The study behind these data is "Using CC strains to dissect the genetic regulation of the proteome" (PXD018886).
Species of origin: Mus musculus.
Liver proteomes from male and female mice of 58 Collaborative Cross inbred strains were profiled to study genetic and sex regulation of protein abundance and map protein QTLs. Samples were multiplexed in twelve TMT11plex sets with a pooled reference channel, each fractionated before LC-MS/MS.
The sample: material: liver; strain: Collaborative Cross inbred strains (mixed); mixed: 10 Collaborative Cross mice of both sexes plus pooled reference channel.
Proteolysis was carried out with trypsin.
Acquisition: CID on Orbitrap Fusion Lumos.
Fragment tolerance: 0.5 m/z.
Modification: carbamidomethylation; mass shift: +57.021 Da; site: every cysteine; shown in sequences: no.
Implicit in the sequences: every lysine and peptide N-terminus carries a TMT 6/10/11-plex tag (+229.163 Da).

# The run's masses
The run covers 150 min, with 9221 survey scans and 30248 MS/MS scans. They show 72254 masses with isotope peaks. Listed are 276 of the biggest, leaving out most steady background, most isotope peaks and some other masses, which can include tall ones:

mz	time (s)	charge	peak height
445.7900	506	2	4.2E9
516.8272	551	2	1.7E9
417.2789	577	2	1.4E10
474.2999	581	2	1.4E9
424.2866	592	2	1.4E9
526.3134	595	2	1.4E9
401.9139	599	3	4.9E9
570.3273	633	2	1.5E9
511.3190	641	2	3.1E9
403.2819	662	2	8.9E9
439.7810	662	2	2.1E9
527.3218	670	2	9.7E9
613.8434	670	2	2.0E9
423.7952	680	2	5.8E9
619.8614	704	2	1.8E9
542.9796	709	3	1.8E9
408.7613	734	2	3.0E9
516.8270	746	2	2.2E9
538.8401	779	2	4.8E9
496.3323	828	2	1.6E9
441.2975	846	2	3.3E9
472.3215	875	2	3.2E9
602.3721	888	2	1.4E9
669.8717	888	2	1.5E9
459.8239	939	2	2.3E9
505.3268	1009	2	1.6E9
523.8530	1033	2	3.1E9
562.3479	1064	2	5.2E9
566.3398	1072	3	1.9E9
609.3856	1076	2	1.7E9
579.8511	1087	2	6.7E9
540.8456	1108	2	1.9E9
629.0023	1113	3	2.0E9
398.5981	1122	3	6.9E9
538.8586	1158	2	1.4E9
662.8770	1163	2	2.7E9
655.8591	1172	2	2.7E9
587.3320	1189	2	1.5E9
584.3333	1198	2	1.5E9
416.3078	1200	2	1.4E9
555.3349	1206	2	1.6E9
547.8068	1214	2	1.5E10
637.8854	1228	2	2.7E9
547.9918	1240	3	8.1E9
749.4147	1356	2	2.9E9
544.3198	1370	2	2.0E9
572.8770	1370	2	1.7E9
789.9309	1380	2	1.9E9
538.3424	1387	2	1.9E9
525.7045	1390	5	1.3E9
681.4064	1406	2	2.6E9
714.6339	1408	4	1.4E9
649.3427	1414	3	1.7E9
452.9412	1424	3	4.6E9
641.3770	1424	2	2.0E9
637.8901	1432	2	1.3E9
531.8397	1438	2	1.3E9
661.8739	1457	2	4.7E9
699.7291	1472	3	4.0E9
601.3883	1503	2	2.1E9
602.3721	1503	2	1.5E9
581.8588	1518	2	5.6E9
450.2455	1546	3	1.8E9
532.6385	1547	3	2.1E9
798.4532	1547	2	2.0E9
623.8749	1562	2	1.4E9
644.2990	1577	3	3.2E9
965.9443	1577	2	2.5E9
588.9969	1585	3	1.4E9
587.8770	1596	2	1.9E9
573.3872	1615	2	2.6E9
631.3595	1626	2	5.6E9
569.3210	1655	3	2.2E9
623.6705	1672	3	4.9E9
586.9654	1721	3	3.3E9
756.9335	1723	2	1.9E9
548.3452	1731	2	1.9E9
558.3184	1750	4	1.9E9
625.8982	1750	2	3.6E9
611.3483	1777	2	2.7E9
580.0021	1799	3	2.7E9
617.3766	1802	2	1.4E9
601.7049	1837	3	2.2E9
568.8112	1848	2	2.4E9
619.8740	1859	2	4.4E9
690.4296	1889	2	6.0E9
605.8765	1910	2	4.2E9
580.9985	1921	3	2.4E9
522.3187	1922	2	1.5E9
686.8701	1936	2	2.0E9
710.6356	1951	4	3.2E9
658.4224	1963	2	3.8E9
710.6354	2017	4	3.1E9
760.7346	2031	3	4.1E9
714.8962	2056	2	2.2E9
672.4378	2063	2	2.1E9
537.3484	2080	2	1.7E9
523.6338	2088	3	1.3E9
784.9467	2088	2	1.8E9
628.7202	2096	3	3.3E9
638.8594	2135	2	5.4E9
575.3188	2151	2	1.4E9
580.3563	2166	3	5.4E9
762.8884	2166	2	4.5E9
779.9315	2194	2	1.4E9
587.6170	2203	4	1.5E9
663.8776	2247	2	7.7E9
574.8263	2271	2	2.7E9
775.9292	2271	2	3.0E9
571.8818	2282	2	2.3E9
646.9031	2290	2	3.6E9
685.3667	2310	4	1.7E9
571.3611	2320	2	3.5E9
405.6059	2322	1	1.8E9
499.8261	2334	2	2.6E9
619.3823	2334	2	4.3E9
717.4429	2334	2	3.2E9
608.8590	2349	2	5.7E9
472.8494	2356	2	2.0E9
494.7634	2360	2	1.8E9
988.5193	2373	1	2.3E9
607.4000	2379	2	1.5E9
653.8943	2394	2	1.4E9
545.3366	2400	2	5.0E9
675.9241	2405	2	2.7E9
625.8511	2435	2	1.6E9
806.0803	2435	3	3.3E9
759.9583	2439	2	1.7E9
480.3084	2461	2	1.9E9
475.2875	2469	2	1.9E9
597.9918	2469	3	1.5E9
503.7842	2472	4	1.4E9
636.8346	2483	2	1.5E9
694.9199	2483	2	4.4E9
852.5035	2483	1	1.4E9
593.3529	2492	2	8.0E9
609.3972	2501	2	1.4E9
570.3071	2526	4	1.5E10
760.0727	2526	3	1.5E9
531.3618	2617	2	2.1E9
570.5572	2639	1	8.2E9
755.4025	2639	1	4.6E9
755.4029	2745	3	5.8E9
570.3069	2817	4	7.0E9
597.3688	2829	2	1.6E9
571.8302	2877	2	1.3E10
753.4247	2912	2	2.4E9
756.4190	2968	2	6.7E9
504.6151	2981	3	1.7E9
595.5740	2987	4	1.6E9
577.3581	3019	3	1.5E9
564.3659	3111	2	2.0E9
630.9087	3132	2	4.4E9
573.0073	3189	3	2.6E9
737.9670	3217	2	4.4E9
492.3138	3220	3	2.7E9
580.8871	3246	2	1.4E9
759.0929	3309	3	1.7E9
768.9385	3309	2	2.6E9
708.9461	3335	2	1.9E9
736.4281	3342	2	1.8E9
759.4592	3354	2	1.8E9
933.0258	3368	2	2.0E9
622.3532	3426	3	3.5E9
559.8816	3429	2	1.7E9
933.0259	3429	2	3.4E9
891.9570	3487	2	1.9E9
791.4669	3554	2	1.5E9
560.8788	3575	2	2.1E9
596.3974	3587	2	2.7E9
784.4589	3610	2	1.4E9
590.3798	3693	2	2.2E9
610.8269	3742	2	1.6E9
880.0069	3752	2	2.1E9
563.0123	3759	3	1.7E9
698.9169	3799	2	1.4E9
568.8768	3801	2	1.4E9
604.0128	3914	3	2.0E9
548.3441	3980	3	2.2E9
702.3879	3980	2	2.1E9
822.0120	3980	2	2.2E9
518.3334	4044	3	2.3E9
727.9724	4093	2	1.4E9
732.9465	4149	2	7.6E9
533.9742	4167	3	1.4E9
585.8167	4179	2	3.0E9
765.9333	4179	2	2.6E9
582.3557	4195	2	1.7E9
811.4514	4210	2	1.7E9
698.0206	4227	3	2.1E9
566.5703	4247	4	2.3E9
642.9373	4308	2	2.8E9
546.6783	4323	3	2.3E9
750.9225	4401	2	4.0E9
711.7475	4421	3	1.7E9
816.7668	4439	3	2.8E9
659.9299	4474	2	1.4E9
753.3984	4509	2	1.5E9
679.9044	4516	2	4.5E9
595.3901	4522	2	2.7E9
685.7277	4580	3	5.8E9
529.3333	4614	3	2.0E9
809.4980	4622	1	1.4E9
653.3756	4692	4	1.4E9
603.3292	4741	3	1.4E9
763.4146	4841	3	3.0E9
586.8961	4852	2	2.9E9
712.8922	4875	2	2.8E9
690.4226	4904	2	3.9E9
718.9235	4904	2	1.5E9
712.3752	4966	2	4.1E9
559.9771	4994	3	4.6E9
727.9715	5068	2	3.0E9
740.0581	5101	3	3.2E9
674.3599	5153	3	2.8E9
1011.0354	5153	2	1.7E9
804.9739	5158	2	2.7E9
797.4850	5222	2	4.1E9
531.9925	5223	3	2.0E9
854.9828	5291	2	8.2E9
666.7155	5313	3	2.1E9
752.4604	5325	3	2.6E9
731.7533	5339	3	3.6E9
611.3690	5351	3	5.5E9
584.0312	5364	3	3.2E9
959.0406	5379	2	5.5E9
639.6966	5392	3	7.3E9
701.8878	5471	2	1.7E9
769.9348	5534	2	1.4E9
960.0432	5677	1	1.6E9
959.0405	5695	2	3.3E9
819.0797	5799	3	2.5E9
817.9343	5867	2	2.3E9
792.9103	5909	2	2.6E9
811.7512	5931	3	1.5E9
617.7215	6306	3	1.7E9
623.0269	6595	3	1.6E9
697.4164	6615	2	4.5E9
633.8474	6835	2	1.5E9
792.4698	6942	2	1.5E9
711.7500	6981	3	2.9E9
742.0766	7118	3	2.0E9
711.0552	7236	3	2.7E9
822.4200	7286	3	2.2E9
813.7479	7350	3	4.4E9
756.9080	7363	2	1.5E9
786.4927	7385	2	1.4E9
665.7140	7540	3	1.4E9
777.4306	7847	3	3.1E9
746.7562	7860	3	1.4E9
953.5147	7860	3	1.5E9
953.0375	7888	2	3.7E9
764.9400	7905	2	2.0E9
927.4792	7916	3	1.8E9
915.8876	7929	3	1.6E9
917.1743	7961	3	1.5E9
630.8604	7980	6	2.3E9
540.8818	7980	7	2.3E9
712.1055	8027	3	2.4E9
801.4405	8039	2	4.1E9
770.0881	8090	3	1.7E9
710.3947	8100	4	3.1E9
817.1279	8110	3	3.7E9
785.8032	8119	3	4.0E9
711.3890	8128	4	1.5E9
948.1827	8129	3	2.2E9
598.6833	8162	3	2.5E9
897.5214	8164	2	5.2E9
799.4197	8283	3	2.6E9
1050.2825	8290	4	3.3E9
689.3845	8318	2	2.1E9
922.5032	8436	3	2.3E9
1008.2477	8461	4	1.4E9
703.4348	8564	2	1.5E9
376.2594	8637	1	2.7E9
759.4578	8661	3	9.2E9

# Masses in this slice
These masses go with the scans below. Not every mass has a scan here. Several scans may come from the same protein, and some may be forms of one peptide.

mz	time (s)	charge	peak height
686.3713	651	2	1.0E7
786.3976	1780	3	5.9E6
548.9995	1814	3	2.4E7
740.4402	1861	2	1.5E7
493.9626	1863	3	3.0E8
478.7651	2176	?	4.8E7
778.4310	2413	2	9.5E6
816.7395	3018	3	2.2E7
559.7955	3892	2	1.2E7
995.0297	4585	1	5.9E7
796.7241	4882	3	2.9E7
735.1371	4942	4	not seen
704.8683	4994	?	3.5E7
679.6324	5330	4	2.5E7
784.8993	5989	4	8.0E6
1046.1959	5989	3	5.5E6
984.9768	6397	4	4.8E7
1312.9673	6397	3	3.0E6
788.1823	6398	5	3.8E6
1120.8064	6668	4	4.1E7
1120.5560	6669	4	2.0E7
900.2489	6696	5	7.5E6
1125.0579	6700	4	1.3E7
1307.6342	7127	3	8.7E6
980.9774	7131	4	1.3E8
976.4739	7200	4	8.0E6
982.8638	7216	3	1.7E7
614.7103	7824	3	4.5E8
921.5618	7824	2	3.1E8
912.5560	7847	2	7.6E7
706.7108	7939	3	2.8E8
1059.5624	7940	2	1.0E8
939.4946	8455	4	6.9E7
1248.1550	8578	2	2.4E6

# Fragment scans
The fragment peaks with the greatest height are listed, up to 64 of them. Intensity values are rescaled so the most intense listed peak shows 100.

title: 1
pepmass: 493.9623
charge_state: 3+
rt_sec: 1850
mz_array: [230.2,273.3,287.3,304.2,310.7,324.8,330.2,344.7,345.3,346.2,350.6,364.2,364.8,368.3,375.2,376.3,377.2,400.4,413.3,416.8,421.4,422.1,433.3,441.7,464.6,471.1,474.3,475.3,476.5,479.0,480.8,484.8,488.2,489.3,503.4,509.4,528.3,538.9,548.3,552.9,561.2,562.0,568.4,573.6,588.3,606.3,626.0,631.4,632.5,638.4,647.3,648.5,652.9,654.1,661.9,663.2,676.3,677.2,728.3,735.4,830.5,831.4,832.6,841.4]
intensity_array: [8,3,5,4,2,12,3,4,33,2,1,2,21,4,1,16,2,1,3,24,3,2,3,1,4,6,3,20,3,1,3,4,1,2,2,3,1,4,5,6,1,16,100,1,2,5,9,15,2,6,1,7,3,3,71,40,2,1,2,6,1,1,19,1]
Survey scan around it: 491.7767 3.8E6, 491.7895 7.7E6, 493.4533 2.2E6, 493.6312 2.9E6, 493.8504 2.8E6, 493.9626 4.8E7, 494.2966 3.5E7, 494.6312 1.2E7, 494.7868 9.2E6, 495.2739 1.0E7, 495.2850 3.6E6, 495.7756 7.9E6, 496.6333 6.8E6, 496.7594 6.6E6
Peak annotations: 324.8 b3(2+) | 345.3 b1 | 368.3 y4(2+) | 376.3 y1 | 377.2 y1 M+1 | 416.8 y5(2+) | 474.3 b2-H2O | 475.3 y2 | 476.5 y2 M+1 | 503.4 b6(2+) | 552.9 b7(2+) | 568.4 y7(2+) | 631.4 b3-NH3 | 632.5 b3-NH3 M+1 | 638.4 y3 | 648.5 b3 | 735.4 y4 | 832.6 y5
Rank 1: DFRPPYVK (secure, 99%)

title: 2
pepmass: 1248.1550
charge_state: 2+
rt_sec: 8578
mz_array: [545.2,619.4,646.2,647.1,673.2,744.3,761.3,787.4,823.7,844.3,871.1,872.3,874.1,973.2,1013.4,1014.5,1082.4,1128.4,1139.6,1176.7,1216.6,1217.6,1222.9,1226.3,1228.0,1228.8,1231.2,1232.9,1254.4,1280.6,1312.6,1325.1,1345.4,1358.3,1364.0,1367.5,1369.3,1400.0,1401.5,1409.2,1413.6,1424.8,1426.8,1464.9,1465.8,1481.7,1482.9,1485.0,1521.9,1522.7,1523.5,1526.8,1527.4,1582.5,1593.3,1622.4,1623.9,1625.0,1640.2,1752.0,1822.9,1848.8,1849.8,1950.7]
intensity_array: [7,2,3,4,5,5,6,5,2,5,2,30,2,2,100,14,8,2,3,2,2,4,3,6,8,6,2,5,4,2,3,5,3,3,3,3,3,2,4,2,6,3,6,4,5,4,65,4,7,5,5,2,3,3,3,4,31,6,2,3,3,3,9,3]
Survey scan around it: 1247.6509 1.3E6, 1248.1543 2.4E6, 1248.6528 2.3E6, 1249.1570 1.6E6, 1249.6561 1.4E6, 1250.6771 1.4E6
Peak annotations: 545.2 b3 | 673.2 b4 | 744.3 b5 | 787.4 y7 | 844.3 a6 | 872.3 b6 | 1013.4 y9 | 1014.5 y9 M+1 | 1082.4 b8 | 1139.6 b9 | 1254.4 b10 | 1367.5 b11 | 1413.6 y13 | 1482.9 b12 | 1526.8 y14 | 1623.9 y15 | 1625.0 y15 M+1 | 1822.9 y17
Rank 1: EGEQAQPLGDLDPEAMLAILR (secure, 99%)

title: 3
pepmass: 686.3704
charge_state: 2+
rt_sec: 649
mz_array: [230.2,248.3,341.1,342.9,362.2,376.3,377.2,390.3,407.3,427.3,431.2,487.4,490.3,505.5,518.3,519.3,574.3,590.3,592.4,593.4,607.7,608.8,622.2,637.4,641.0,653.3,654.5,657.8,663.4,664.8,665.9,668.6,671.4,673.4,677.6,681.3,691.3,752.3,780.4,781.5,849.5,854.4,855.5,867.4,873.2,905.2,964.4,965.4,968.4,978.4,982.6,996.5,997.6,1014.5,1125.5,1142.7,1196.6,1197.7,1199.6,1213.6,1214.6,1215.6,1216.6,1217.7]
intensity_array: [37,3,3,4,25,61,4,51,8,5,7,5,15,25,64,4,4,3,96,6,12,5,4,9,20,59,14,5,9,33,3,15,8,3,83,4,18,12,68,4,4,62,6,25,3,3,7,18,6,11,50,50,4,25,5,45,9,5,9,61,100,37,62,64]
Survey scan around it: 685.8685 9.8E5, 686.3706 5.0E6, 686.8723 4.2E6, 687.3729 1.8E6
Peak annotations: 362.2 a1 | 376.3 y1 | 377.2 y1 M+1 | 390.3 b1 | 487.4 y2-H2O | 490.3 a2 | 505.5 y2 | 518.3 b2 | 519.3 b2 M+1 | 574.3 y3-H2O | 592.4 y3 | 593.4 y3 M+1 | 653.3 a3 | 663.4 b3-H2O | 673.4 y4-H2O | 677.6 prec-H2O(2+) | 681.3 b3 | 691.3 y4 | 780.4 b4 | 781.5 b4 M+1 | 849.5 b5-H2O | 854.4 y5 | 855.5 y5 M+1 | 867.4 b5 | 965.4 y6-NH3 | 968.4 a6 | 978.4 b6-H2O | 982.6 y6 | 996.5 b6 | 997.6 b6 M+1
Rank 1: CQYVSEK (secure, 99%)

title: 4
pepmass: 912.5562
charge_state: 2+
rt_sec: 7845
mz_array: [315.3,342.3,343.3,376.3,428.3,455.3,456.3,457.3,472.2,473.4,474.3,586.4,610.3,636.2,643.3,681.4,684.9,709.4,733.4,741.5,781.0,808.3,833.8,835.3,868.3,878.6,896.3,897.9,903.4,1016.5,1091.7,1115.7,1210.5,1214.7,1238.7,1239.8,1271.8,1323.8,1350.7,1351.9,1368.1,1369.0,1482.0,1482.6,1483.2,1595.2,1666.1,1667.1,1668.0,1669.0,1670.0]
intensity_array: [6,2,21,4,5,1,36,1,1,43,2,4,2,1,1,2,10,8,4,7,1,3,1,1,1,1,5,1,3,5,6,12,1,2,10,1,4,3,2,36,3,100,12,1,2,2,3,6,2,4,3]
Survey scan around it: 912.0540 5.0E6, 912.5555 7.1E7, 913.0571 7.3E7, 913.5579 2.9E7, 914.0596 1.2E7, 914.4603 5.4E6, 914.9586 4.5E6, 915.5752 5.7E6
Peak annotations: 315.3 a1 | 343.3 b1 | 376.3 y1 | 428.3 a2 | 456.3 b2 | 457.3 b2 M+1 | 473.4 y2 | 474.3 y2 M+1 | 586.4 y3 | 681.4 a5 | 684.9 y11(2+) | 709.4 b5 | 733.4 y4 | 741.5 y12(2+) | 808.3 b6 | 1016.5 y7 | 1091.7 b9 | 1115.7 y8 | 1238.7 b10 | 1239.8 b10 M+1 | 1271.8 y10 | 1323.8 a11 | 1351.9 b11 | 1369.0 y11 | 1482.0 y12
Rank 1: IIPGVVD[Dehydrated]GEFLPK (uncertain, 60%); alternatively IIPGVVDGE[Dehydrated]FLPK (outside chance, 25%)
Localization is not certain.

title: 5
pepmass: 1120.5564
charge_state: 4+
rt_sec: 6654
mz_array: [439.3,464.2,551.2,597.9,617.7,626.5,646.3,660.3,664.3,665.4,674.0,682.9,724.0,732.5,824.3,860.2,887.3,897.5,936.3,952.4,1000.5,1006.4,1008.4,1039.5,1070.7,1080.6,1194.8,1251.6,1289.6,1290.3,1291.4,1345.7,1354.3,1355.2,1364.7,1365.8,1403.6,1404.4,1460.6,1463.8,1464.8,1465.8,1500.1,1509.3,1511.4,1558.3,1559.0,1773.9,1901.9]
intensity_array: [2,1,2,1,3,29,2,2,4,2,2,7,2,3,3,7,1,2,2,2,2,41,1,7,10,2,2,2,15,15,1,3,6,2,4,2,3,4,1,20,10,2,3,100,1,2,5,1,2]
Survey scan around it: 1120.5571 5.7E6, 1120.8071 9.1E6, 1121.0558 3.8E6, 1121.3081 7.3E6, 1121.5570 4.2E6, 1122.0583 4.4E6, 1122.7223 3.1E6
Peak annotations: -
Rank 1: unknown

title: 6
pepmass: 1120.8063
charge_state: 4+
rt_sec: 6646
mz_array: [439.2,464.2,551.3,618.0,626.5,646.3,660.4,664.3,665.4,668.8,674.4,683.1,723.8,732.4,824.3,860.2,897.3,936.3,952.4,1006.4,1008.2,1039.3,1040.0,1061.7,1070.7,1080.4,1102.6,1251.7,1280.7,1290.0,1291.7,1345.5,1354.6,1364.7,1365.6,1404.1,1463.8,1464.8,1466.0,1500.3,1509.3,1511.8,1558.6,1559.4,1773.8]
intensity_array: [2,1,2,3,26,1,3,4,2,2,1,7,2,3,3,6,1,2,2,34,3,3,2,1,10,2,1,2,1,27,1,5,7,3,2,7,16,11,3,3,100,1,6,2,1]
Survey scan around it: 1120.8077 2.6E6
Peak annotations: 464.2 b2 | 551.3 b3 | 626.5 b9(2+) | 664.3 b4 | 665.4 b4 M+1 | 732.4 b11(2+) | 824.3 b5 | 952.4 b6 | 1006.4 y24(3+) | 1070.7 y16(2+) | 1080.4 b7 | 1290.0 y20(2+) | 1345.5 y21-H2O(2+) | 1354.6 y21(2+) | 1364.7 b10 | 1365.6 b10 M+1 | 1404.1 y22(2+) | 1463.8 b11 | 1464.8 b11 M+1 | 1500.3 y24-H2O(2+) | 1509.3 y24(2+) | 1558.6 y25(2+)
Rank 1: YASICQQNGLVPIVEPEVLPDGDHDLEHCQ[Ammonia-loss]YVSEK (outside chance, 25%); alternatively something else (favoured, 75%)

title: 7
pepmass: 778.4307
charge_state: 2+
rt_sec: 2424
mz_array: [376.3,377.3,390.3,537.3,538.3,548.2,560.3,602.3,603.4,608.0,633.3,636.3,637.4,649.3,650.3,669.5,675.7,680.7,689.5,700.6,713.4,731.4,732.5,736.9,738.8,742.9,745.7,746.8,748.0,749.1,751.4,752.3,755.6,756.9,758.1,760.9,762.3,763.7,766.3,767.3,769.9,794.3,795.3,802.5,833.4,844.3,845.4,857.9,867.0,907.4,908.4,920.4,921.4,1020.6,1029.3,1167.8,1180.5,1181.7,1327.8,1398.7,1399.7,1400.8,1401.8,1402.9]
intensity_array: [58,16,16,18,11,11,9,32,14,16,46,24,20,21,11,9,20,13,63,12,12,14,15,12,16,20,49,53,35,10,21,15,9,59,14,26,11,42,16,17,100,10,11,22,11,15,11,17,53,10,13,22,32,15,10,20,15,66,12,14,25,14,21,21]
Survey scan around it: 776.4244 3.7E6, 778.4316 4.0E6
Peak annotations: 376.3 y1 | 377.3 y1 M+1 | 390.3 b1 | 537.3 b2 | 548.2 y3 | 636.3 b3 | 649.3 y4 | 650.3 y4 M+1 | 762.3 y5 | 794.3 b5 | 907.4 b6 | 920.4 y7 | 1180.5 b9
Rank 1: CFVGTITGDK (secure, 99%)

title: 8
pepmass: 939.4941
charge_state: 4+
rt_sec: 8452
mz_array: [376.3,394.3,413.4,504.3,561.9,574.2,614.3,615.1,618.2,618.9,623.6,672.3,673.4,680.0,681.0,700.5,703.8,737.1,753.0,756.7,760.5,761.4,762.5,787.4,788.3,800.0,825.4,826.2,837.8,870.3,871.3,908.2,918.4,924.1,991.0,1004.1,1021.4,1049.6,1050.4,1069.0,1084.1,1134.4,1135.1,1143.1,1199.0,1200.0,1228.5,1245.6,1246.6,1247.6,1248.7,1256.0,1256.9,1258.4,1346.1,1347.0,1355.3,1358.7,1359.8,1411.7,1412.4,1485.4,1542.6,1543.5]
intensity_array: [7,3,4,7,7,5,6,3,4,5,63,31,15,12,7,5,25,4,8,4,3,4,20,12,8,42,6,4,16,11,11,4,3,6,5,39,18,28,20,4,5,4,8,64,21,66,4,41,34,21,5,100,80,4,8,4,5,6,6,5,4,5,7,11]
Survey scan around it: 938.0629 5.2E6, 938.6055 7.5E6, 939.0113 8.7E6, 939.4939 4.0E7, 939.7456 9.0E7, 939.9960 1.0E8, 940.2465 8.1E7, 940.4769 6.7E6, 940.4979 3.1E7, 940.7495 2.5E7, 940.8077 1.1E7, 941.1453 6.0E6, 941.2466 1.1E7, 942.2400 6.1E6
Peak annotations: 376.3 y1 | 394.3 y5(2+) | 413.4 b5(2+) | 504.3 y2 | 561.9 b8(2+) | 623.6 y9(2+) | 672.3 y4 | 673.4 y4 M+1 | 680.0 y10(2+) | 703.8 b11(2+) | 760.5 b12(2+) | 787.4 y5 | 825.4 b5 | 826.2 b5 M+1 | 1004.1 y15(2+) | 1021.4 b16(2+) | 1049.6 b17(2+) | 1199.0 b19(2+) | 1228.5 y9-NH3 | 1245.6 y9 | 1246.6 y9 M+1 | 1256.0 b20(2+) | 1358.7 y10 | 1359.8 y10 M+1
Rank 1: DFHPVPSIIGINNDEYGWILPTIM[Oxidation]DPAQK (secure, 99%)

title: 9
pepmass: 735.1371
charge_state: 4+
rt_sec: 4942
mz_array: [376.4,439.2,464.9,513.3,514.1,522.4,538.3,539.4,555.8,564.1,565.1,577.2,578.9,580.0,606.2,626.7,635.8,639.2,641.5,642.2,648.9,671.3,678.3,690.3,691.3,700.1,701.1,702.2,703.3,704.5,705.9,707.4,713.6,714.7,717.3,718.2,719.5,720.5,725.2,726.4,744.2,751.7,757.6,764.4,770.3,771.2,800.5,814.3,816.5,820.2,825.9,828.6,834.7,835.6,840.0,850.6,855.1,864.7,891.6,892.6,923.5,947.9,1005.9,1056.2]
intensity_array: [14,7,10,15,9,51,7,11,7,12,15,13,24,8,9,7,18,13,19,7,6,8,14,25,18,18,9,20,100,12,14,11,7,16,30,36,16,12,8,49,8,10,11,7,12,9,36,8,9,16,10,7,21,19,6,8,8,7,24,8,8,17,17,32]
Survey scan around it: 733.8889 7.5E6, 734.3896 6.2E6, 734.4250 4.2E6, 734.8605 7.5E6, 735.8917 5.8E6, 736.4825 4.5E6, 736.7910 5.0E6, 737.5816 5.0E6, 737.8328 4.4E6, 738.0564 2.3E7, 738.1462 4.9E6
Peak annotations: 376.4 y1 | 464.9 b6(2+) | 522.4 b7(2+) | 539.4 y2 | 577.2 b3 | 578.9 b8(2+) | 641.5 y8(2+) | 690.3 b4 | 700.1 b10(2+) | 705.9 y9(2+) | 764.4 b11(2+) | 770.3 y10(2+) | 800.5 b18(3+) | 864.7 b13(2+) | 891.6 y12(2+) | 947.9 y13(2+) | 1056.2 y15(2+)
Rank 1: YLALHTDLLEEEARQEEEYK (secure, 99%)

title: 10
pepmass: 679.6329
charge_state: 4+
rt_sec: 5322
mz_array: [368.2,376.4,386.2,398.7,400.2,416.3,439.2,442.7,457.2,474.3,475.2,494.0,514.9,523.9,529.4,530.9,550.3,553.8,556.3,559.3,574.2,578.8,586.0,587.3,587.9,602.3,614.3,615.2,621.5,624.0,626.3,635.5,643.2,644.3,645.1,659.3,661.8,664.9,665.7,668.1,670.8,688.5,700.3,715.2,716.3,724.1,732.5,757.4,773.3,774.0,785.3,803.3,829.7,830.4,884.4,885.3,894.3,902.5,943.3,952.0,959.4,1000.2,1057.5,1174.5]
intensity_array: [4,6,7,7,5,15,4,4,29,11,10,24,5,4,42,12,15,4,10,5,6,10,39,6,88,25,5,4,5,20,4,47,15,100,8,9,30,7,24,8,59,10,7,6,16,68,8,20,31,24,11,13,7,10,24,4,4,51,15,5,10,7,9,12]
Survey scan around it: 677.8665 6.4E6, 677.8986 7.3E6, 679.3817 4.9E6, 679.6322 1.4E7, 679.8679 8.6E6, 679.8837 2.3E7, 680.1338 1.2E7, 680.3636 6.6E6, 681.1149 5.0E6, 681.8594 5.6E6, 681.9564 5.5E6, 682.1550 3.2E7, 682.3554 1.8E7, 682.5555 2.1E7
Peak annotations: 376.4 y1 | 416.3 a2 | 474.3 y6(2+) | 494.0 b8(2+) | 529.4 b9(2+) | 530.9 y7(2+) | 586.0 b10(2+) | 614.3 b4 | 624.0 y9(2+) | 635.5 b11(2+) | 661.8 b12-H2O(2+) or y17-H2O(3+) | 670.8 b12(2+) | 688.5 y10(2+) | 724.1 y11(2+) | 773.3 y12(2+) | 830.4 y13(2+) | 894.3 y15(2+) | 1057.5 b9
Rank 1: VDAVTVDGALVAEADLPHHSLK (secure, 99%)

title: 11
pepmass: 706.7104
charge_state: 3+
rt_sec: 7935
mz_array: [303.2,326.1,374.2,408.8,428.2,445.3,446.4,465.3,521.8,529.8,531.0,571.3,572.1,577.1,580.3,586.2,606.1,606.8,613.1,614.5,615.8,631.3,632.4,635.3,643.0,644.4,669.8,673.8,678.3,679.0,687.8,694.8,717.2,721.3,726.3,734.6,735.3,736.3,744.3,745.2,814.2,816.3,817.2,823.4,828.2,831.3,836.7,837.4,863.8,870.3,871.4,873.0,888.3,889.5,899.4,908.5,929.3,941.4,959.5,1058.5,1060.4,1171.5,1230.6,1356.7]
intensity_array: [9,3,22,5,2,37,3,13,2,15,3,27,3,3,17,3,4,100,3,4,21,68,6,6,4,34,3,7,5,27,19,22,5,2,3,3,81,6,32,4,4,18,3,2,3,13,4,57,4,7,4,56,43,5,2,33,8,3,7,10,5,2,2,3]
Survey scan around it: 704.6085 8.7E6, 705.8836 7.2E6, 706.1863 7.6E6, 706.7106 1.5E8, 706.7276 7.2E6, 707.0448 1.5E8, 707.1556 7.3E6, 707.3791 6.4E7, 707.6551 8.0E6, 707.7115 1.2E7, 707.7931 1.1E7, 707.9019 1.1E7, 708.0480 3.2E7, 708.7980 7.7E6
Peak annotations: 303.2 y2 or a1 | 374.2 y3 | 445.3 y4 | 446.4 y4 M+1 | 465.3 b6(2+) | 529.8 b7(2+) | 571.3 b8-H2O(2+) | 580.3 b8(2+) | 606.8 b9-H2O(2+) | 615.8 b9(2+) | 631.3 y5 | 632.4 y5 M+1 | 635.3 b10-H2O(2+) | 644.4 b10(2+) | 679.0 b11-H2O(2+) | 687.8 b11(2+) | 717.2 b4 | 726.3 y6-H2O | 735.3 b12-H2O(2+) | 744.3 y6 | 745.2 y6 M+1 | 816.3 b5 | 817.2 b5 M+1 | 831.3 y7 | 837.4 b13(2+) | 870.3 y8-H2O | 871.4 y8-H2O M+1 | 873.0 b14(2+) | 888.3 y8 | 889.5 y8 M+1 | 908.5 b15(2+) | 929.3 b6 | 941.4 y9-H2O | 959.5 y9 | 1058.5 b7 | 1060.4 y10 | 1171.5 y11-H2O | 1230.6 b9 | 1356.7 b11-H2O
Rank 1: TEAWVLETAGSLWAAQR (secure, 99%)

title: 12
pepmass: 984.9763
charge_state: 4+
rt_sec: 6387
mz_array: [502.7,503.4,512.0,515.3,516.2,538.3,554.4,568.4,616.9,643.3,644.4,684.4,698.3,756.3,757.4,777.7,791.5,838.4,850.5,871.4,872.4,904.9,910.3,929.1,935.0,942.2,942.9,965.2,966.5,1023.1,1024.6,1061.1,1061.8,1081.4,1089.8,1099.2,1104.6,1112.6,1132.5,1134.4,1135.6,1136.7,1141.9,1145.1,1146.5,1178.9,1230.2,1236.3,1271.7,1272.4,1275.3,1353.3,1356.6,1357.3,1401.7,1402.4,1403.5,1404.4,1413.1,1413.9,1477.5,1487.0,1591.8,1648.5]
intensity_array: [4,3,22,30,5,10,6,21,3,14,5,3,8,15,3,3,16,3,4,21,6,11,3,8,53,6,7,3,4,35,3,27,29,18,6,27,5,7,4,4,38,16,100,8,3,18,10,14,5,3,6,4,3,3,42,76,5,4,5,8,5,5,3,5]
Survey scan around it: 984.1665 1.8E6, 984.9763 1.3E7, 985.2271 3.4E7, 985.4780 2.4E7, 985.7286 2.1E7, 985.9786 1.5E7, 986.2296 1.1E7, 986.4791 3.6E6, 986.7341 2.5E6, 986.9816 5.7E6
Peak annotations: 512.0 b8(2+) | 515.3 y5 | 516.2 y5 M+1 | 538.3 b3 | 568.4 b9(2+) | 616.9 b10(2+) | 643.3 y6 | 644.4 y6 M+1 | 698.3 b11(2+) | 756.3 y7 | 757.4 y7 M+1 | 791.5 b12(2+) | 871.4 y8 | 872.4 y8 M+1 | 904.9 b21(3+) | 935.0 y23(3+) | 966.5 y9-H2O | 1023.1 b24(3+) | 1061.1 b25(3+) | 1099.2 b26(3+) | 1112.6 y10 | 1135.6 b9 | 1136.7 b9 M+1 | 1141.9 b27(3+) | 1146.5 b18(2+) | 1178.9 y20(2+) | 1236.3 b30(3+) | 1271.7 y21(2+) | 1353.3 y22(2+) | 1356.6 b21(2+) | 1401.7 y23(2+) | 1413.1 b22(2+)
Rank 1: HGNPNSEGLPYWPVM[Oxidation]DHDEQYLQLDIQPSVGR (secure, 99%)

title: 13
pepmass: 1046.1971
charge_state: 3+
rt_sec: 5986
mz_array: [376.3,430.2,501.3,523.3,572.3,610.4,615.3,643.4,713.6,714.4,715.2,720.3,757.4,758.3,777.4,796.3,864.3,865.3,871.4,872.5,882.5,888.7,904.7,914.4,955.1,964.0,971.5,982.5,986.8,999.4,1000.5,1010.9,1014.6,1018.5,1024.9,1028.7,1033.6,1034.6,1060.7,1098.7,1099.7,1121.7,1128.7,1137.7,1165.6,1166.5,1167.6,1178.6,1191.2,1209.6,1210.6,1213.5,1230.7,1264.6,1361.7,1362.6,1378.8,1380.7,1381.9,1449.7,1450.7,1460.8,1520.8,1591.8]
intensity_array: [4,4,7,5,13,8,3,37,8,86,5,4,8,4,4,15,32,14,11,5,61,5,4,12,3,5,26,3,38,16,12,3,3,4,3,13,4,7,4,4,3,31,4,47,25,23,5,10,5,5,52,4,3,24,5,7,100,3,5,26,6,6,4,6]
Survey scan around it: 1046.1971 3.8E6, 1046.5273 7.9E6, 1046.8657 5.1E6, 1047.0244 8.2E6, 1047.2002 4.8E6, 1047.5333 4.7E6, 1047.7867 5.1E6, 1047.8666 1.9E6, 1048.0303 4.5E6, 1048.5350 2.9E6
Peak annotations: 376.3 y1 | 523.3 y2 | 610.4 y3 | 720.3 b5 | 757.4 y4 | 758.3 y4 M+1 | 777.4 b6 | 864.3 b7 | 865.3 b7 M+1 | 871.4 y5 | 872.5 y5 M+1 | 882.5 b16(2+) | 982.5 y6-NH3 | 986.8 y16(2+) | 999.4 y6 | 1010.9 b19-H2O(2+) | 1018.5 b9 | 1098.7 y7 | 1099.7 y7 M+1 | 1165.6 b10 | 1166.5 b10 M+1 | 1264.6 b23(2+) | 1361.7 b12 | 1460.8 y11
Rank 1: QAGSFGSPGFPVNNSSSSTVQNFSFK (secure, 99%)

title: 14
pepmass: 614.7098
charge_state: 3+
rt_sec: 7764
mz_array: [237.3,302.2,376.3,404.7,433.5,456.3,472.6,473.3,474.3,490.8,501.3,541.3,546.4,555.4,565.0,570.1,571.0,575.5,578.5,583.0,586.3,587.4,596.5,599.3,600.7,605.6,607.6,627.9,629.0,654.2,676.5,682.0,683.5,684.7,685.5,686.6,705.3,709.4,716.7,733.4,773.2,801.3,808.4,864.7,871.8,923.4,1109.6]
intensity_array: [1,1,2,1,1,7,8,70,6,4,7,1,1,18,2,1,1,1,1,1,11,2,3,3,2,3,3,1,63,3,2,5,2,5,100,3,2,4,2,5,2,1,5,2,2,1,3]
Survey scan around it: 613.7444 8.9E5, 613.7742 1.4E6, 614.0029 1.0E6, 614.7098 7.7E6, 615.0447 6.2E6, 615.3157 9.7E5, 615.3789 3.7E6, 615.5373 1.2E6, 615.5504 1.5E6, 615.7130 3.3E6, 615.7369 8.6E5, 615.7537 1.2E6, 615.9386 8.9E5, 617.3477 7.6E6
Peak annotations: 456.3 b2 | 473.3 y2 | 474.3 y2 M+1 | 490.8 b8(2+) | 555.4 b9(2+) | 586.3 y3 | 587.4 y3 M+1 | 629.0 b10(2+) | 685.5 b11(2+) | 709.4 b5 | 733.4 y4 | 808.4 b6 | 1109.6 b9
Rank 1: IIPGVVDGEFLPK (secure, 99%)

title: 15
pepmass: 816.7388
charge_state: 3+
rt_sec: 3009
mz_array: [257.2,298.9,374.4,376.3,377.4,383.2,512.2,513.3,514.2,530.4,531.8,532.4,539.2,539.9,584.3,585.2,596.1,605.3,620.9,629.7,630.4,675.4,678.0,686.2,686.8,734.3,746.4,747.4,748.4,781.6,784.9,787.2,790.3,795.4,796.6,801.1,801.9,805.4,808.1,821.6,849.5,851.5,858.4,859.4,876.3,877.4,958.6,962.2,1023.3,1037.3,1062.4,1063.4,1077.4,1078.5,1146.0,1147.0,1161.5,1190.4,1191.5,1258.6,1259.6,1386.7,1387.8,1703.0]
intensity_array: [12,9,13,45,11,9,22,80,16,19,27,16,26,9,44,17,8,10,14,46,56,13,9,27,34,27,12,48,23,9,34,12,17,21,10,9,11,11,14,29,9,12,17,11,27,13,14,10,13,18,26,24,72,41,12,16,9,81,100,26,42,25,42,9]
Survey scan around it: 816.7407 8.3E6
Peak annotations: 257.2 y2(2+) | 374.4 y4(2+) | 376.3 y1 | 377.4 y1 M+1 | 513.3 y2 | 514.2 y2 M+1 | 531.8 y6(2+) | 539.2 b9(2+) | 584.3 y3 | 585.2 y3 M+1 | 596.1 b10(2+) | 605.3 b4 | 629.7 y8(2+) | 686.8 y9(2+) | 734.3 b5 | 747.4 y4 | 748.4 y4 M+1 | 787.2 b13(2+) | 801.1 y11(2+) | 851.5 b14(2+) | 858.4 y5-H2O or y13(2+) | 876.3 y5 | 877.4 y5 M+1 | 962.2 b8 | 1062.4 y6 | 1077.4 b9 | 1078.5 b9 M+1 | 1161.5 y7 | 1190.4 b10 | 1258.6 y8 | 1386.7 b12
Rank 1: AGSCEGGNDLPVWEYAHK (secure, 99%)

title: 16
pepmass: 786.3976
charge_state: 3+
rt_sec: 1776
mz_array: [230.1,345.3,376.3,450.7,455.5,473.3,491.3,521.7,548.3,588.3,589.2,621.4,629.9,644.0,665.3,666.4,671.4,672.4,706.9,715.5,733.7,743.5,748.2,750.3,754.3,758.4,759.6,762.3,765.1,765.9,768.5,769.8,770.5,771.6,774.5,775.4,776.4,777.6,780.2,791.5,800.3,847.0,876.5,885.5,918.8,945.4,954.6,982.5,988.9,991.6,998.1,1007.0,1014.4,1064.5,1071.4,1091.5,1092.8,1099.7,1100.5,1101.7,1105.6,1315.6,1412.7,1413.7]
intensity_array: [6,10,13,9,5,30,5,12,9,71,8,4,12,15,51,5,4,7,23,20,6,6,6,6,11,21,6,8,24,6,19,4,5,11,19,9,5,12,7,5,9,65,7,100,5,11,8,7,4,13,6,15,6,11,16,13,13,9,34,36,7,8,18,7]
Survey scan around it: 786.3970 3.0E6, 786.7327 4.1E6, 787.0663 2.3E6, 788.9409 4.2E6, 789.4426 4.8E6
Peak annotations: 345.3 b1 | 473.3 b2 | 521.7 b5(2+) | 588.3 b3 | 589.2 b3 M+1 | 644.0 b7(2+) | 665.3 y7 | 666.4 y7 M+1 | 672.4 b8(2+) | 706.9 y14(2+) or b9-H2O(2+) | 762.3 y8-H2O | 847.0 b11(2+) | 876.5 y15-H2O(2+) | 885.5 y15(2+) | 945.4 b4 or b14-H2O(2+) | 954.6 b14(2+) | 1007.0 y17(2+) | 1014.4 y10 | 1071.4 y11 | 1315.6 y13 | 1412.7 y14
Rank 1: DQDKPPFGSFDSGASTSR (secure, 99%)

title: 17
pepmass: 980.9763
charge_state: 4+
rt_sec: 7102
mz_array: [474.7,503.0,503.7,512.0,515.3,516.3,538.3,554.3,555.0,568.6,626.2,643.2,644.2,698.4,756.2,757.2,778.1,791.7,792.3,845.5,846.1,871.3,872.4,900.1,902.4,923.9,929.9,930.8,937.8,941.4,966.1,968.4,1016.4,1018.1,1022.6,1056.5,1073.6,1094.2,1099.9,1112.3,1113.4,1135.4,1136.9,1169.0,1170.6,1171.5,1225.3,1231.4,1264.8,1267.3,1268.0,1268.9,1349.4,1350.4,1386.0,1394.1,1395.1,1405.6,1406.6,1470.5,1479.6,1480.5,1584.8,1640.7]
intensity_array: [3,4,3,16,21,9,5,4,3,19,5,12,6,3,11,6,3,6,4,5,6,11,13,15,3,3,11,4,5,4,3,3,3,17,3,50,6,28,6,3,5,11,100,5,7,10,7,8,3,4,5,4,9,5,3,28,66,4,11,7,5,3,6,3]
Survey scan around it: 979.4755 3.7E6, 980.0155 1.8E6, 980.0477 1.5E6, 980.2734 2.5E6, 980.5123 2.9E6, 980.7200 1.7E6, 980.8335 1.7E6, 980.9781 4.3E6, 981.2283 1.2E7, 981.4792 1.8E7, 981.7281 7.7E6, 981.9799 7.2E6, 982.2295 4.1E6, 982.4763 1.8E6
Compared with scan 12, this peptide measures about 16.00 Da lighter. Recurring here: that scan's b9, b9(2+), b11(2+), y5, y6, y7, y8 and y10. Moved by the same mass, divided by the ion's charge: that scan's y20(2+) to 1170.6, y23(2+) to 1394.1.
Peak annotations: 512.0 b8(2+) | 515.3 y5 | 516.3 y5 M+1 | 538.3 b3 | 568.6 b9(2+) | 626.2 y6-NH3 | 643.2 y6 | 644.2 y6 M+1 | 698.4 b11(2+) | 756.2 y7 | 757.2 y7 M+1 | 871.3 y8 | 1022.6 b8 | 1112.3 y10 | 1135.4 b9 | 1170.6 y20(2+) | 1394.1 y23(2+)
Rank 1: HGNPNSEGLPYWPVMDHDEQYLQLDIQPSVGR (probable, 90%)

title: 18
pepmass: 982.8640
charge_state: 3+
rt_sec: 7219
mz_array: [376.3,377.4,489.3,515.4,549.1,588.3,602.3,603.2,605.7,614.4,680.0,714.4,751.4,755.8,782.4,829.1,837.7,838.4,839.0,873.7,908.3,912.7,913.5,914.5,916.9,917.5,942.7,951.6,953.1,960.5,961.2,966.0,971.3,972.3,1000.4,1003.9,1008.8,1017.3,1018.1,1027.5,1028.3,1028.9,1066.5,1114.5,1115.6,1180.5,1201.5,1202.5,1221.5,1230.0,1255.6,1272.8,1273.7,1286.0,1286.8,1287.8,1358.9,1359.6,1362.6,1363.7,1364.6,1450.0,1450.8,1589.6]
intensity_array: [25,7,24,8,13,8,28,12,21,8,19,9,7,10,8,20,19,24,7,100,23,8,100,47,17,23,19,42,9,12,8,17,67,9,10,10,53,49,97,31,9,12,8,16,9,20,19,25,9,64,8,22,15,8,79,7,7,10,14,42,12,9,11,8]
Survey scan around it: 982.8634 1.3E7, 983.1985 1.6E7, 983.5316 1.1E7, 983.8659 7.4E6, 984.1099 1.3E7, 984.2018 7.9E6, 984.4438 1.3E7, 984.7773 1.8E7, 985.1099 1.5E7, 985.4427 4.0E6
Peak annotations: 376.3 y1 | 377.4 y1 M+1 | 489.3 y2 | 588.3 y3 | 614.4 b9(2+) | 680.0 b10(2+) | 714.4 b11-H2O(2+) | 829.1 b13-H2O(2+) | 838.4 b13(2+) | 873.7 b14(2+) | 913.5 y6 | 914.5 y6 M+1 | 916.9 y15(2+) or b15(2+) | 951.6 b16-H2O(2+) or y16-H2O(2+) | 960.5 y16(2+) or b16(2+) | 1017.3 b17(2+) | 1027.5 y7 or b7 | 1066.5 b18(2+) | 1114.5 y8 or b8 | 1180.5 b20(2+) | 1201.5 y9 | 1230.0 b21(2+) | 1255.6 y10-NH3 | 1272.8 y10 | 1273.7 y10 M+1 | 1286.0 b22(2+) | 1358.9 b10
Rank 1: LAHSLFESIMSTQASSNPNNVLK (secure, 99%)

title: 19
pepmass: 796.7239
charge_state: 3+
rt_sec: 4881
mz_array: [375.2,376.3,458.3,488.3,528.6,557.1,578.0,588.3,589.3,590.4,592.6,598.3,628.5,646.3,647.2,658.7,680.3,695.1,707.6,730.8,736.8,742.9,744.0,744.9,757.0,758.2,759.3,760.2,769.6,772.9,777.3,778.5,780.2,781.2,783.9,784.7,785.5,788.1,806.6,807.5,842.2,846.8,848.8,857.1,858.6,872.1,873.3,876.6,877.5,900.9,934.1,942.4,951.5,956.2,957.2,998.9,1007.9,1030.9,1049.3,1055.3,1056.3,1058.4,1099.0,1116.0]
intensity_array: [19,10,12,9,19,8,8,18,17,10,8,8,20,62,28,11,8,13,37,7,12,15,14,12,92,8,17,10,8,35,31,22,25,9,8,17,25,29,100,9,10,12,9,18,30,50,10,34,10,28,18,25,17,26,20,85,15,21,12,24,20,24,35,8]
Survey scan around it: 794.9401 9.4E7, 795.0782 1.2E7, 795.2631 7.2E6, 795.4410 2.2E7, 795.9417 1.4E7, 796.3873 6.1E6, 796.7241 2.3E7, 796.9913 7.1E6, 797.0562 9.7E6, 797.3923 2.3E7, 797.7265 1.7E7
Peak annotations: 375.2 y3 | 488.3 y4 or y9(2+) | 646.3 y6 | 647.2 y6 M+1 | 707.6 b10(2+) | 757.0 b11(2+) | 759.3 y7-H2O | 760.2 y7-H2O M+1 | 777.3 y7 | 806.6 b12(2+) | 857.1 b5 | 872.1 b13(2+) | 876.6 y8 or y16(2+) | 956.2 b6 | 1055.3 b7 | 1056.3 b7 M+1
Rank 1: CCSGYVVQDDVVMGTLTVR (secure, 99%)

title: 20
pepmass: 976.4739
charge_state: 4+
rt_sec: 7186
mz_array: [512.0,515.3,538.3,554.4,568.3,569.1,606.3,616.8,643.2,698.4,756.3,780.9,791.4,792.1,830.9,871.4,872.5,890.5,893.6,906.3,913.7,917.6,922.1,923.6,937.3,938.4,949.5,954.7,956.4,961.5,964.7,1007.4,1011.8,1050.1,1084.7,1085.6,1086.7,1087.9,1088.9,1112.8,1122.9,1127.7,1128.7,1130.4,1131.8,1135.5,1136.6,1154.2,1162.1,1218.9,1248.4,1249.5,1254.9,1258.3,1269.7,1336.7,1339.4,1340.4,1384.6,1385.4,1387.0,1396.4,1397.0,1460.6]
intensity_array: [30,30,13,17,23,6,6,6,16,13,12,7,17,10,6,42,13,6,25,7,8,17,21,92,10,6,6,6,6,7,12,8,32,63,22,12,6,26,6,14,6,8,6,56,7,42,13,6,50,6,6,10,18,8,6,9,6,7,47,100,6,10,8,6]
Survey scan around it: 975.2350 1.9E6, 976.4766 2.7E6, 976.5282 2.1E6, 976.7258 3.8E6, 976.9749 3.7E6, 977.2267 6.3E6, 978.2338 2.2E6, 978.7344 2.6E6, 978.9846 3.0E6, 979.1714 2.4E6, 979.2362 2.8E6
Peak annotations: 512.0 b8(2+) | 515.3 y5 | 538.3 b3 | 568.3 b9(2+) | 616.8 b10(2+) | 643.2 y6 | 698.4 b11(2+) | 756.3 y7 | 791.4 b12(2+) | 871.4 y8 | 872.5 y8 M+1 | 893.6 b21(3+) | 923.6 y23(3+) | 937.3 a7 | 949.5 y16(2+) | 1011.8 b24(3+) | 1050.1 b25(3+) | 1087.9 b26(3+) | 1112.8 y10 or y19(2+) | 1130.4 b27(3+) | 1135.5 b9 | 1136.6 b9 M+1 | 1162.1 y20(2+) | 1249.5 b20-NH3(2+) or b20-H2O(2+) | 1254.9 y21(2+) | 1258.3 b20(2+) | 1384.6 y23(2+) | 1396.4 b22(2+)
Rank 1: HGNPNSEGLPYWPVMD[Dehydrated]HDEQYLQLDIQPSVGR (outside chance, 25%); alternatively HGNPNSEGLPYWPVMDHD[Dehydrated]EQYLQLDIQPSVGR (outside chance, 10%); alternatively something else (favoured, 65%)
Localization is not certain.

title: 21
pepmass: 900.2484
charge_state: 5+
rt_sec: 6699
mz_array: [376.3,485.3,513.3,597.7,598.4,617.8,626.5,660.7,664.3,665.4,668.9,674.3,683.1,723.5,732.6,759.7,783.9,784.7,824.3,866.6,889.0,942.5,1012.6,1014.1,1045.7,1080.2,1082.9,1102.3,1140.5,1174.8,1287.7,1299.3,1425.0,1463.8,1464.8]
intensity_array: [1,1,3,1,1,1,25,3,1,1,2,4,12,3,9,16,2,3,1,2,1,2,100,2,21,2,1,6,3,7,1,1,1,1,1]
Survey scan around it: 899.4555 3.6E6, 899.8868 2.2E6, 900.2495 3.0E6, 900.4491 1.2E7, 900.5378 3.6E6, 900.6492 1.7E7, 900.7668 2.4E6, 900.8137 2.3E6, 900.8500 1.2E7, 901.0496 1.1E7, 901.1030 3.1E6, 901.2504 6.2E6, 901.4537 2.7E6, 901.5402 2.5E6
Peak annotations: 626.5 b9(2+) | 674.3 y4-NH3 | 683.1 b10(2+) | 732.6 b11(2+) | 1012.6 y24(3+)
Rank 1: YASICQQNGLVPIVEPEVLPDGDHDLEHCQYVSEK (probable, 90%)

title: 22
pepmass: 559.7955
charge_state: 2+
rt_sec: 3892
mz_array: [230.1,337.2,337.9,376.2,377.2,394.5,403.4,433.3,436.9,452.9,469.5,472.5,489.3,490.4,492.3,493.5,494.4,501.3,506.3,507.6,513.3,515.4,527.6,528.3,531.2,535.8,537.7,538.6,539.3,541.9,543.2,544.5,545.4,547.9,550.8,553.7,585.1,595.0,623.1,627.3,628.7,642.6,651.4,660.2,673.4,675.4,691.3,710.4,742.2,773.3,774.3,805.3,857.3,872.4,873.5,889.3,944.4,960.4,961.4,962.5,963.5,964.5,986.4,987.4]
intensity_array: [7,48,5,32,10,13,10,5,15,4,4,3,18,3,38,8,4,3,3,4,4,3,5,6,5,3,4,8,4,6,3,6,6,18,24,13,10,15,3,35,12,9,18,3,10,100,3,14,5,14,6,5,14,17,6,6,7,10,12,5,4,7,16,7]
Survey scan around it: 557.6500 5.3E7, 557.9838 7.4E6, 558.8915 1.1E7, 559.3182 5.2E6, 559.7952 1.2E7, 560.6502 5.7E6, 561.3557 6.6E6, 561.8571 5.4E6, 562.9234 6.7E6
Peak annotations: 377.2 b1 | 492.3 b2 | 539.3 y4-NH3 | 545.4 b3-H2O | 550.8 prec-H2O(2+) | 627.3 y5 | 710.4 b4 | 857.3 b5 | 944.4 b6
Rank 1: FDAFFSR (probable, 95%)

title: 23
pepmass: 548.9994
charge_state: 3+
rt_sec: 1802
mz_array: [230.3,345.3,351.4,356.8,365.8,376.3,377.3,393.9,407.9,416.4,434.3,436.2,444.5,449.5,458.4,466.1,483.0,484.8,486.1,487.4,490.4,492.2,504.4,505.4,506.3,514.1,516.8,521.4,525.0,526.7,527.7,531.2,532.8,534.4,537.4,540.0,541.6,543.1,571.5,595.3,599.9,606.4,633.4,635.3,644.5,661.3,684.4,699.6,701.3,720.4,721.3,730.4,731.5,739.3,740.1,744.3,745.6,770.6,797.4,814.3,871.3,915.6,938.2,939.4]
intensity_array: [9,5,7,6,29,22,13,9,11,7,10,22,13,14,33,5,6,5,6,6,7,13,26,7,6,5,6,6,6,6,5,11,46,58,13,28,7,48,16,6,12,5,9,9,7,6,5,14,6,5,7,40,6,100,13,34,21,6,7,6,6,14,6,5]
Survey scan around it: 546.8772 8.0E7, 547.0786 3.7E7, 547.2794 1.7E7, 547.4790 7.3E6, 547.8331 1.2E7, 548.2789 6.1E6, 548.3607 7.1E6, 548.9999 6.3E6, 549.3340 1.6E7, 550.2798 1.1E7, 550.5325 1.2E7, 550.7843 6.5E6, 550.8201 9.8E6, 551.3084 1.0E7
Peak annotations: 365.8 y4(2+) | 376.3 y1 | 416.4 y5(2+) | 449.5 b6-H2O(2+) | 458.4 b6(2+) | 487.4 y2-NH3 | 504.4 y2 | 543.1 prec-H2O(3+) | 571.5 b8(2+) | 633.4 y3 | 635.3 b9(2+) | 730.4 y4 | 731.5 y4 M+1 | 915.6 b6
Rank 1: RFPALTPEQK (secure, 99%)

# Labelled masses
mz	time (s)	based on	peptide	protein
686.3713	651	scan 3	CQYVSEK	Aldob
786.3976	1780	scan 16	DQDKPPFGSFDSGASTSR	Nup42
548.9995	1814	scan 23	RFPALTPEQK	Aldob
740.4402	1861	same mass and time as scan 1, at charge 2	DFRPPYVK	Ces2e
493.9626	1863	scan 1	DFRPPYVK	Ces2e
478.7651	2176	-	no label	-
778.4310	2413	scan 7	CFVGTITGDK	Pfas
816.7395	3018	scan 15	AGSCEGGNDLPVWEYAHK	Ctsz
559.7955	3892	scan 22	FDAFFSR	Inhca
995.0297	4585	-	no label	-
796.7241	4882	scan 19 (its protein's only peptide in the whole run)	CCSGYVVQDDVVMGTLTVR	Abcg2 (rests on one peptide)
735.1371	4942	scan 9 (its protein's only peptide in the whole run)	YLALHTDLLEEEARQEEEYK	Sfswap (rests on one peptide)
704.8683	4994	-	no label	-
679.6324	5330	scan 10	VDAVTVDGALVAEADLPHHSLK	Inhca
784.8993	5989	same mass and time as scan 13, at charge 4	QAGSFGSPGFPVNNSSSSTVQNFSFK	Nup42
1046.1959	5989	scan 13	QAGSFGSPGFPVNNSSSSTVQNFSFK	Nup42
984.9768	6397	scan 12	HGNPNSEGLPYWPVM[Oxidation]DHDEQYLQLDIQPSVGR	Ces2e
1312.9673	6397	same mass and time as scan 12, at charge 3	HGNPNSEGLPYWPVM[Oxidation]DHDEQYLQLDIQPSVGR	Ces2e
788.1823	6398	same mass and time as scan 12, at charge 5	HGNPNSEGLPYWPVM[Oxidation]DHDEQYLQLDIQPSVGR	Ces2e
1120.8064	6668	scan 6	YASICQQNGLVPIVEPEVLPDGDHDLEHCQ[Ammonia-loss]YVSEK (only a guess)	Aldob, if the peptide is right
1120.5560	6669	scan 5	no label	-
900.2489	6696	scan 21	YASICQQNGLVPIVEPEVLPDGDHDLEHCQYVSEK	Aldob
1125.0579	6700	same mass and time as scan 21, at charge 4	YASICQQNGLVPIVEPEVLPDGDHDLEHCQYVSEK	Aldob
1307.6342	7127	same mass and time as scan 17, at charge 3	HGNPNSEGLPYWPVMDHDEQYLQLDIQPSVGR	Ces2e
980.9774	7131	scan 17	HGNPNSEGLPYWPVMDHDEQYLQLDIQPSVGR	Ces2e
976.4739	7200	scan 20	HGNPNSEGLPYWPVMD[Dehydrated]HDEQYLQLDIQPSVGR (only a guess)	Ces2e, if the peptide is right
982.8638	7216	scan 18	LAHSLFESIMSTQASSNPNNVLK	Pfas
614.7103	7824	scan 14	IIPGVVDGEFLPK	Ces2e
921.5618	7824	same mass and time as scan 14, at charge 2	IIPGVVDGEFLPK	Ces2e
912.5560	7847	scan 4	IIPGVVD[Dehydrated]GEFLPK (site uncertain)	Ces2e
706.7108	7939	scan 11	TEAWVLETAGSLWAAQR	Scrn2
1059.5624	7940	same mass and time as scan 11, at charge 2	TEAWVLETAGSLWAAQR	Scrn2
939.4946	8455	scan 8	DFHPVPSIIGINNDEYGWILPTIM[Oxidation]DPAQK	Ces2e
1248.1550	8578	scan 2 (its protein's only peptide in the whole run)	EGEQAQPLGDLDPEAMLAILR	Brat1 (rests on one peptide)

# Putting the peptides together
- Scans 1, 4, 8, 12, 14 and 17: 4 peptides of Pyrethroid hydrolase Ces2e (Ces2e, Q8BK48). These scans cover residues 309-321, 331-359, 447-454 and 497-528 of its 559 residues. Scan 20 may belong here too.
- Scans 3, 21 and 23: 3 peptides of Fructose-bisphosphate aldolase B (Aldob, Q91Y97). These scans cover residues 4-13 and 174-208 of its 364 residues. Scan 6 may belong here too.
- Scans 7 and 18: 2 peptides of Phosphoribosylformylglycinamidine synthase (Pfas, Q5SUR0). These scans cover residues 246-268 and 587-596 of its 1337 residues.
- Scans 10 and 22: 2 peptides of Inhibitor of carbonic anhydrase (Inhca, Q9DBD0). These scans cover residues 76-97 and 496-502 of its 700 residues.
- Scans 13 and 16: 2 peptides of Nucleoporin NUP42 (Nup42, Q8CIC2). These scans cover residues 76-93 and 224-249 of its 420 residues.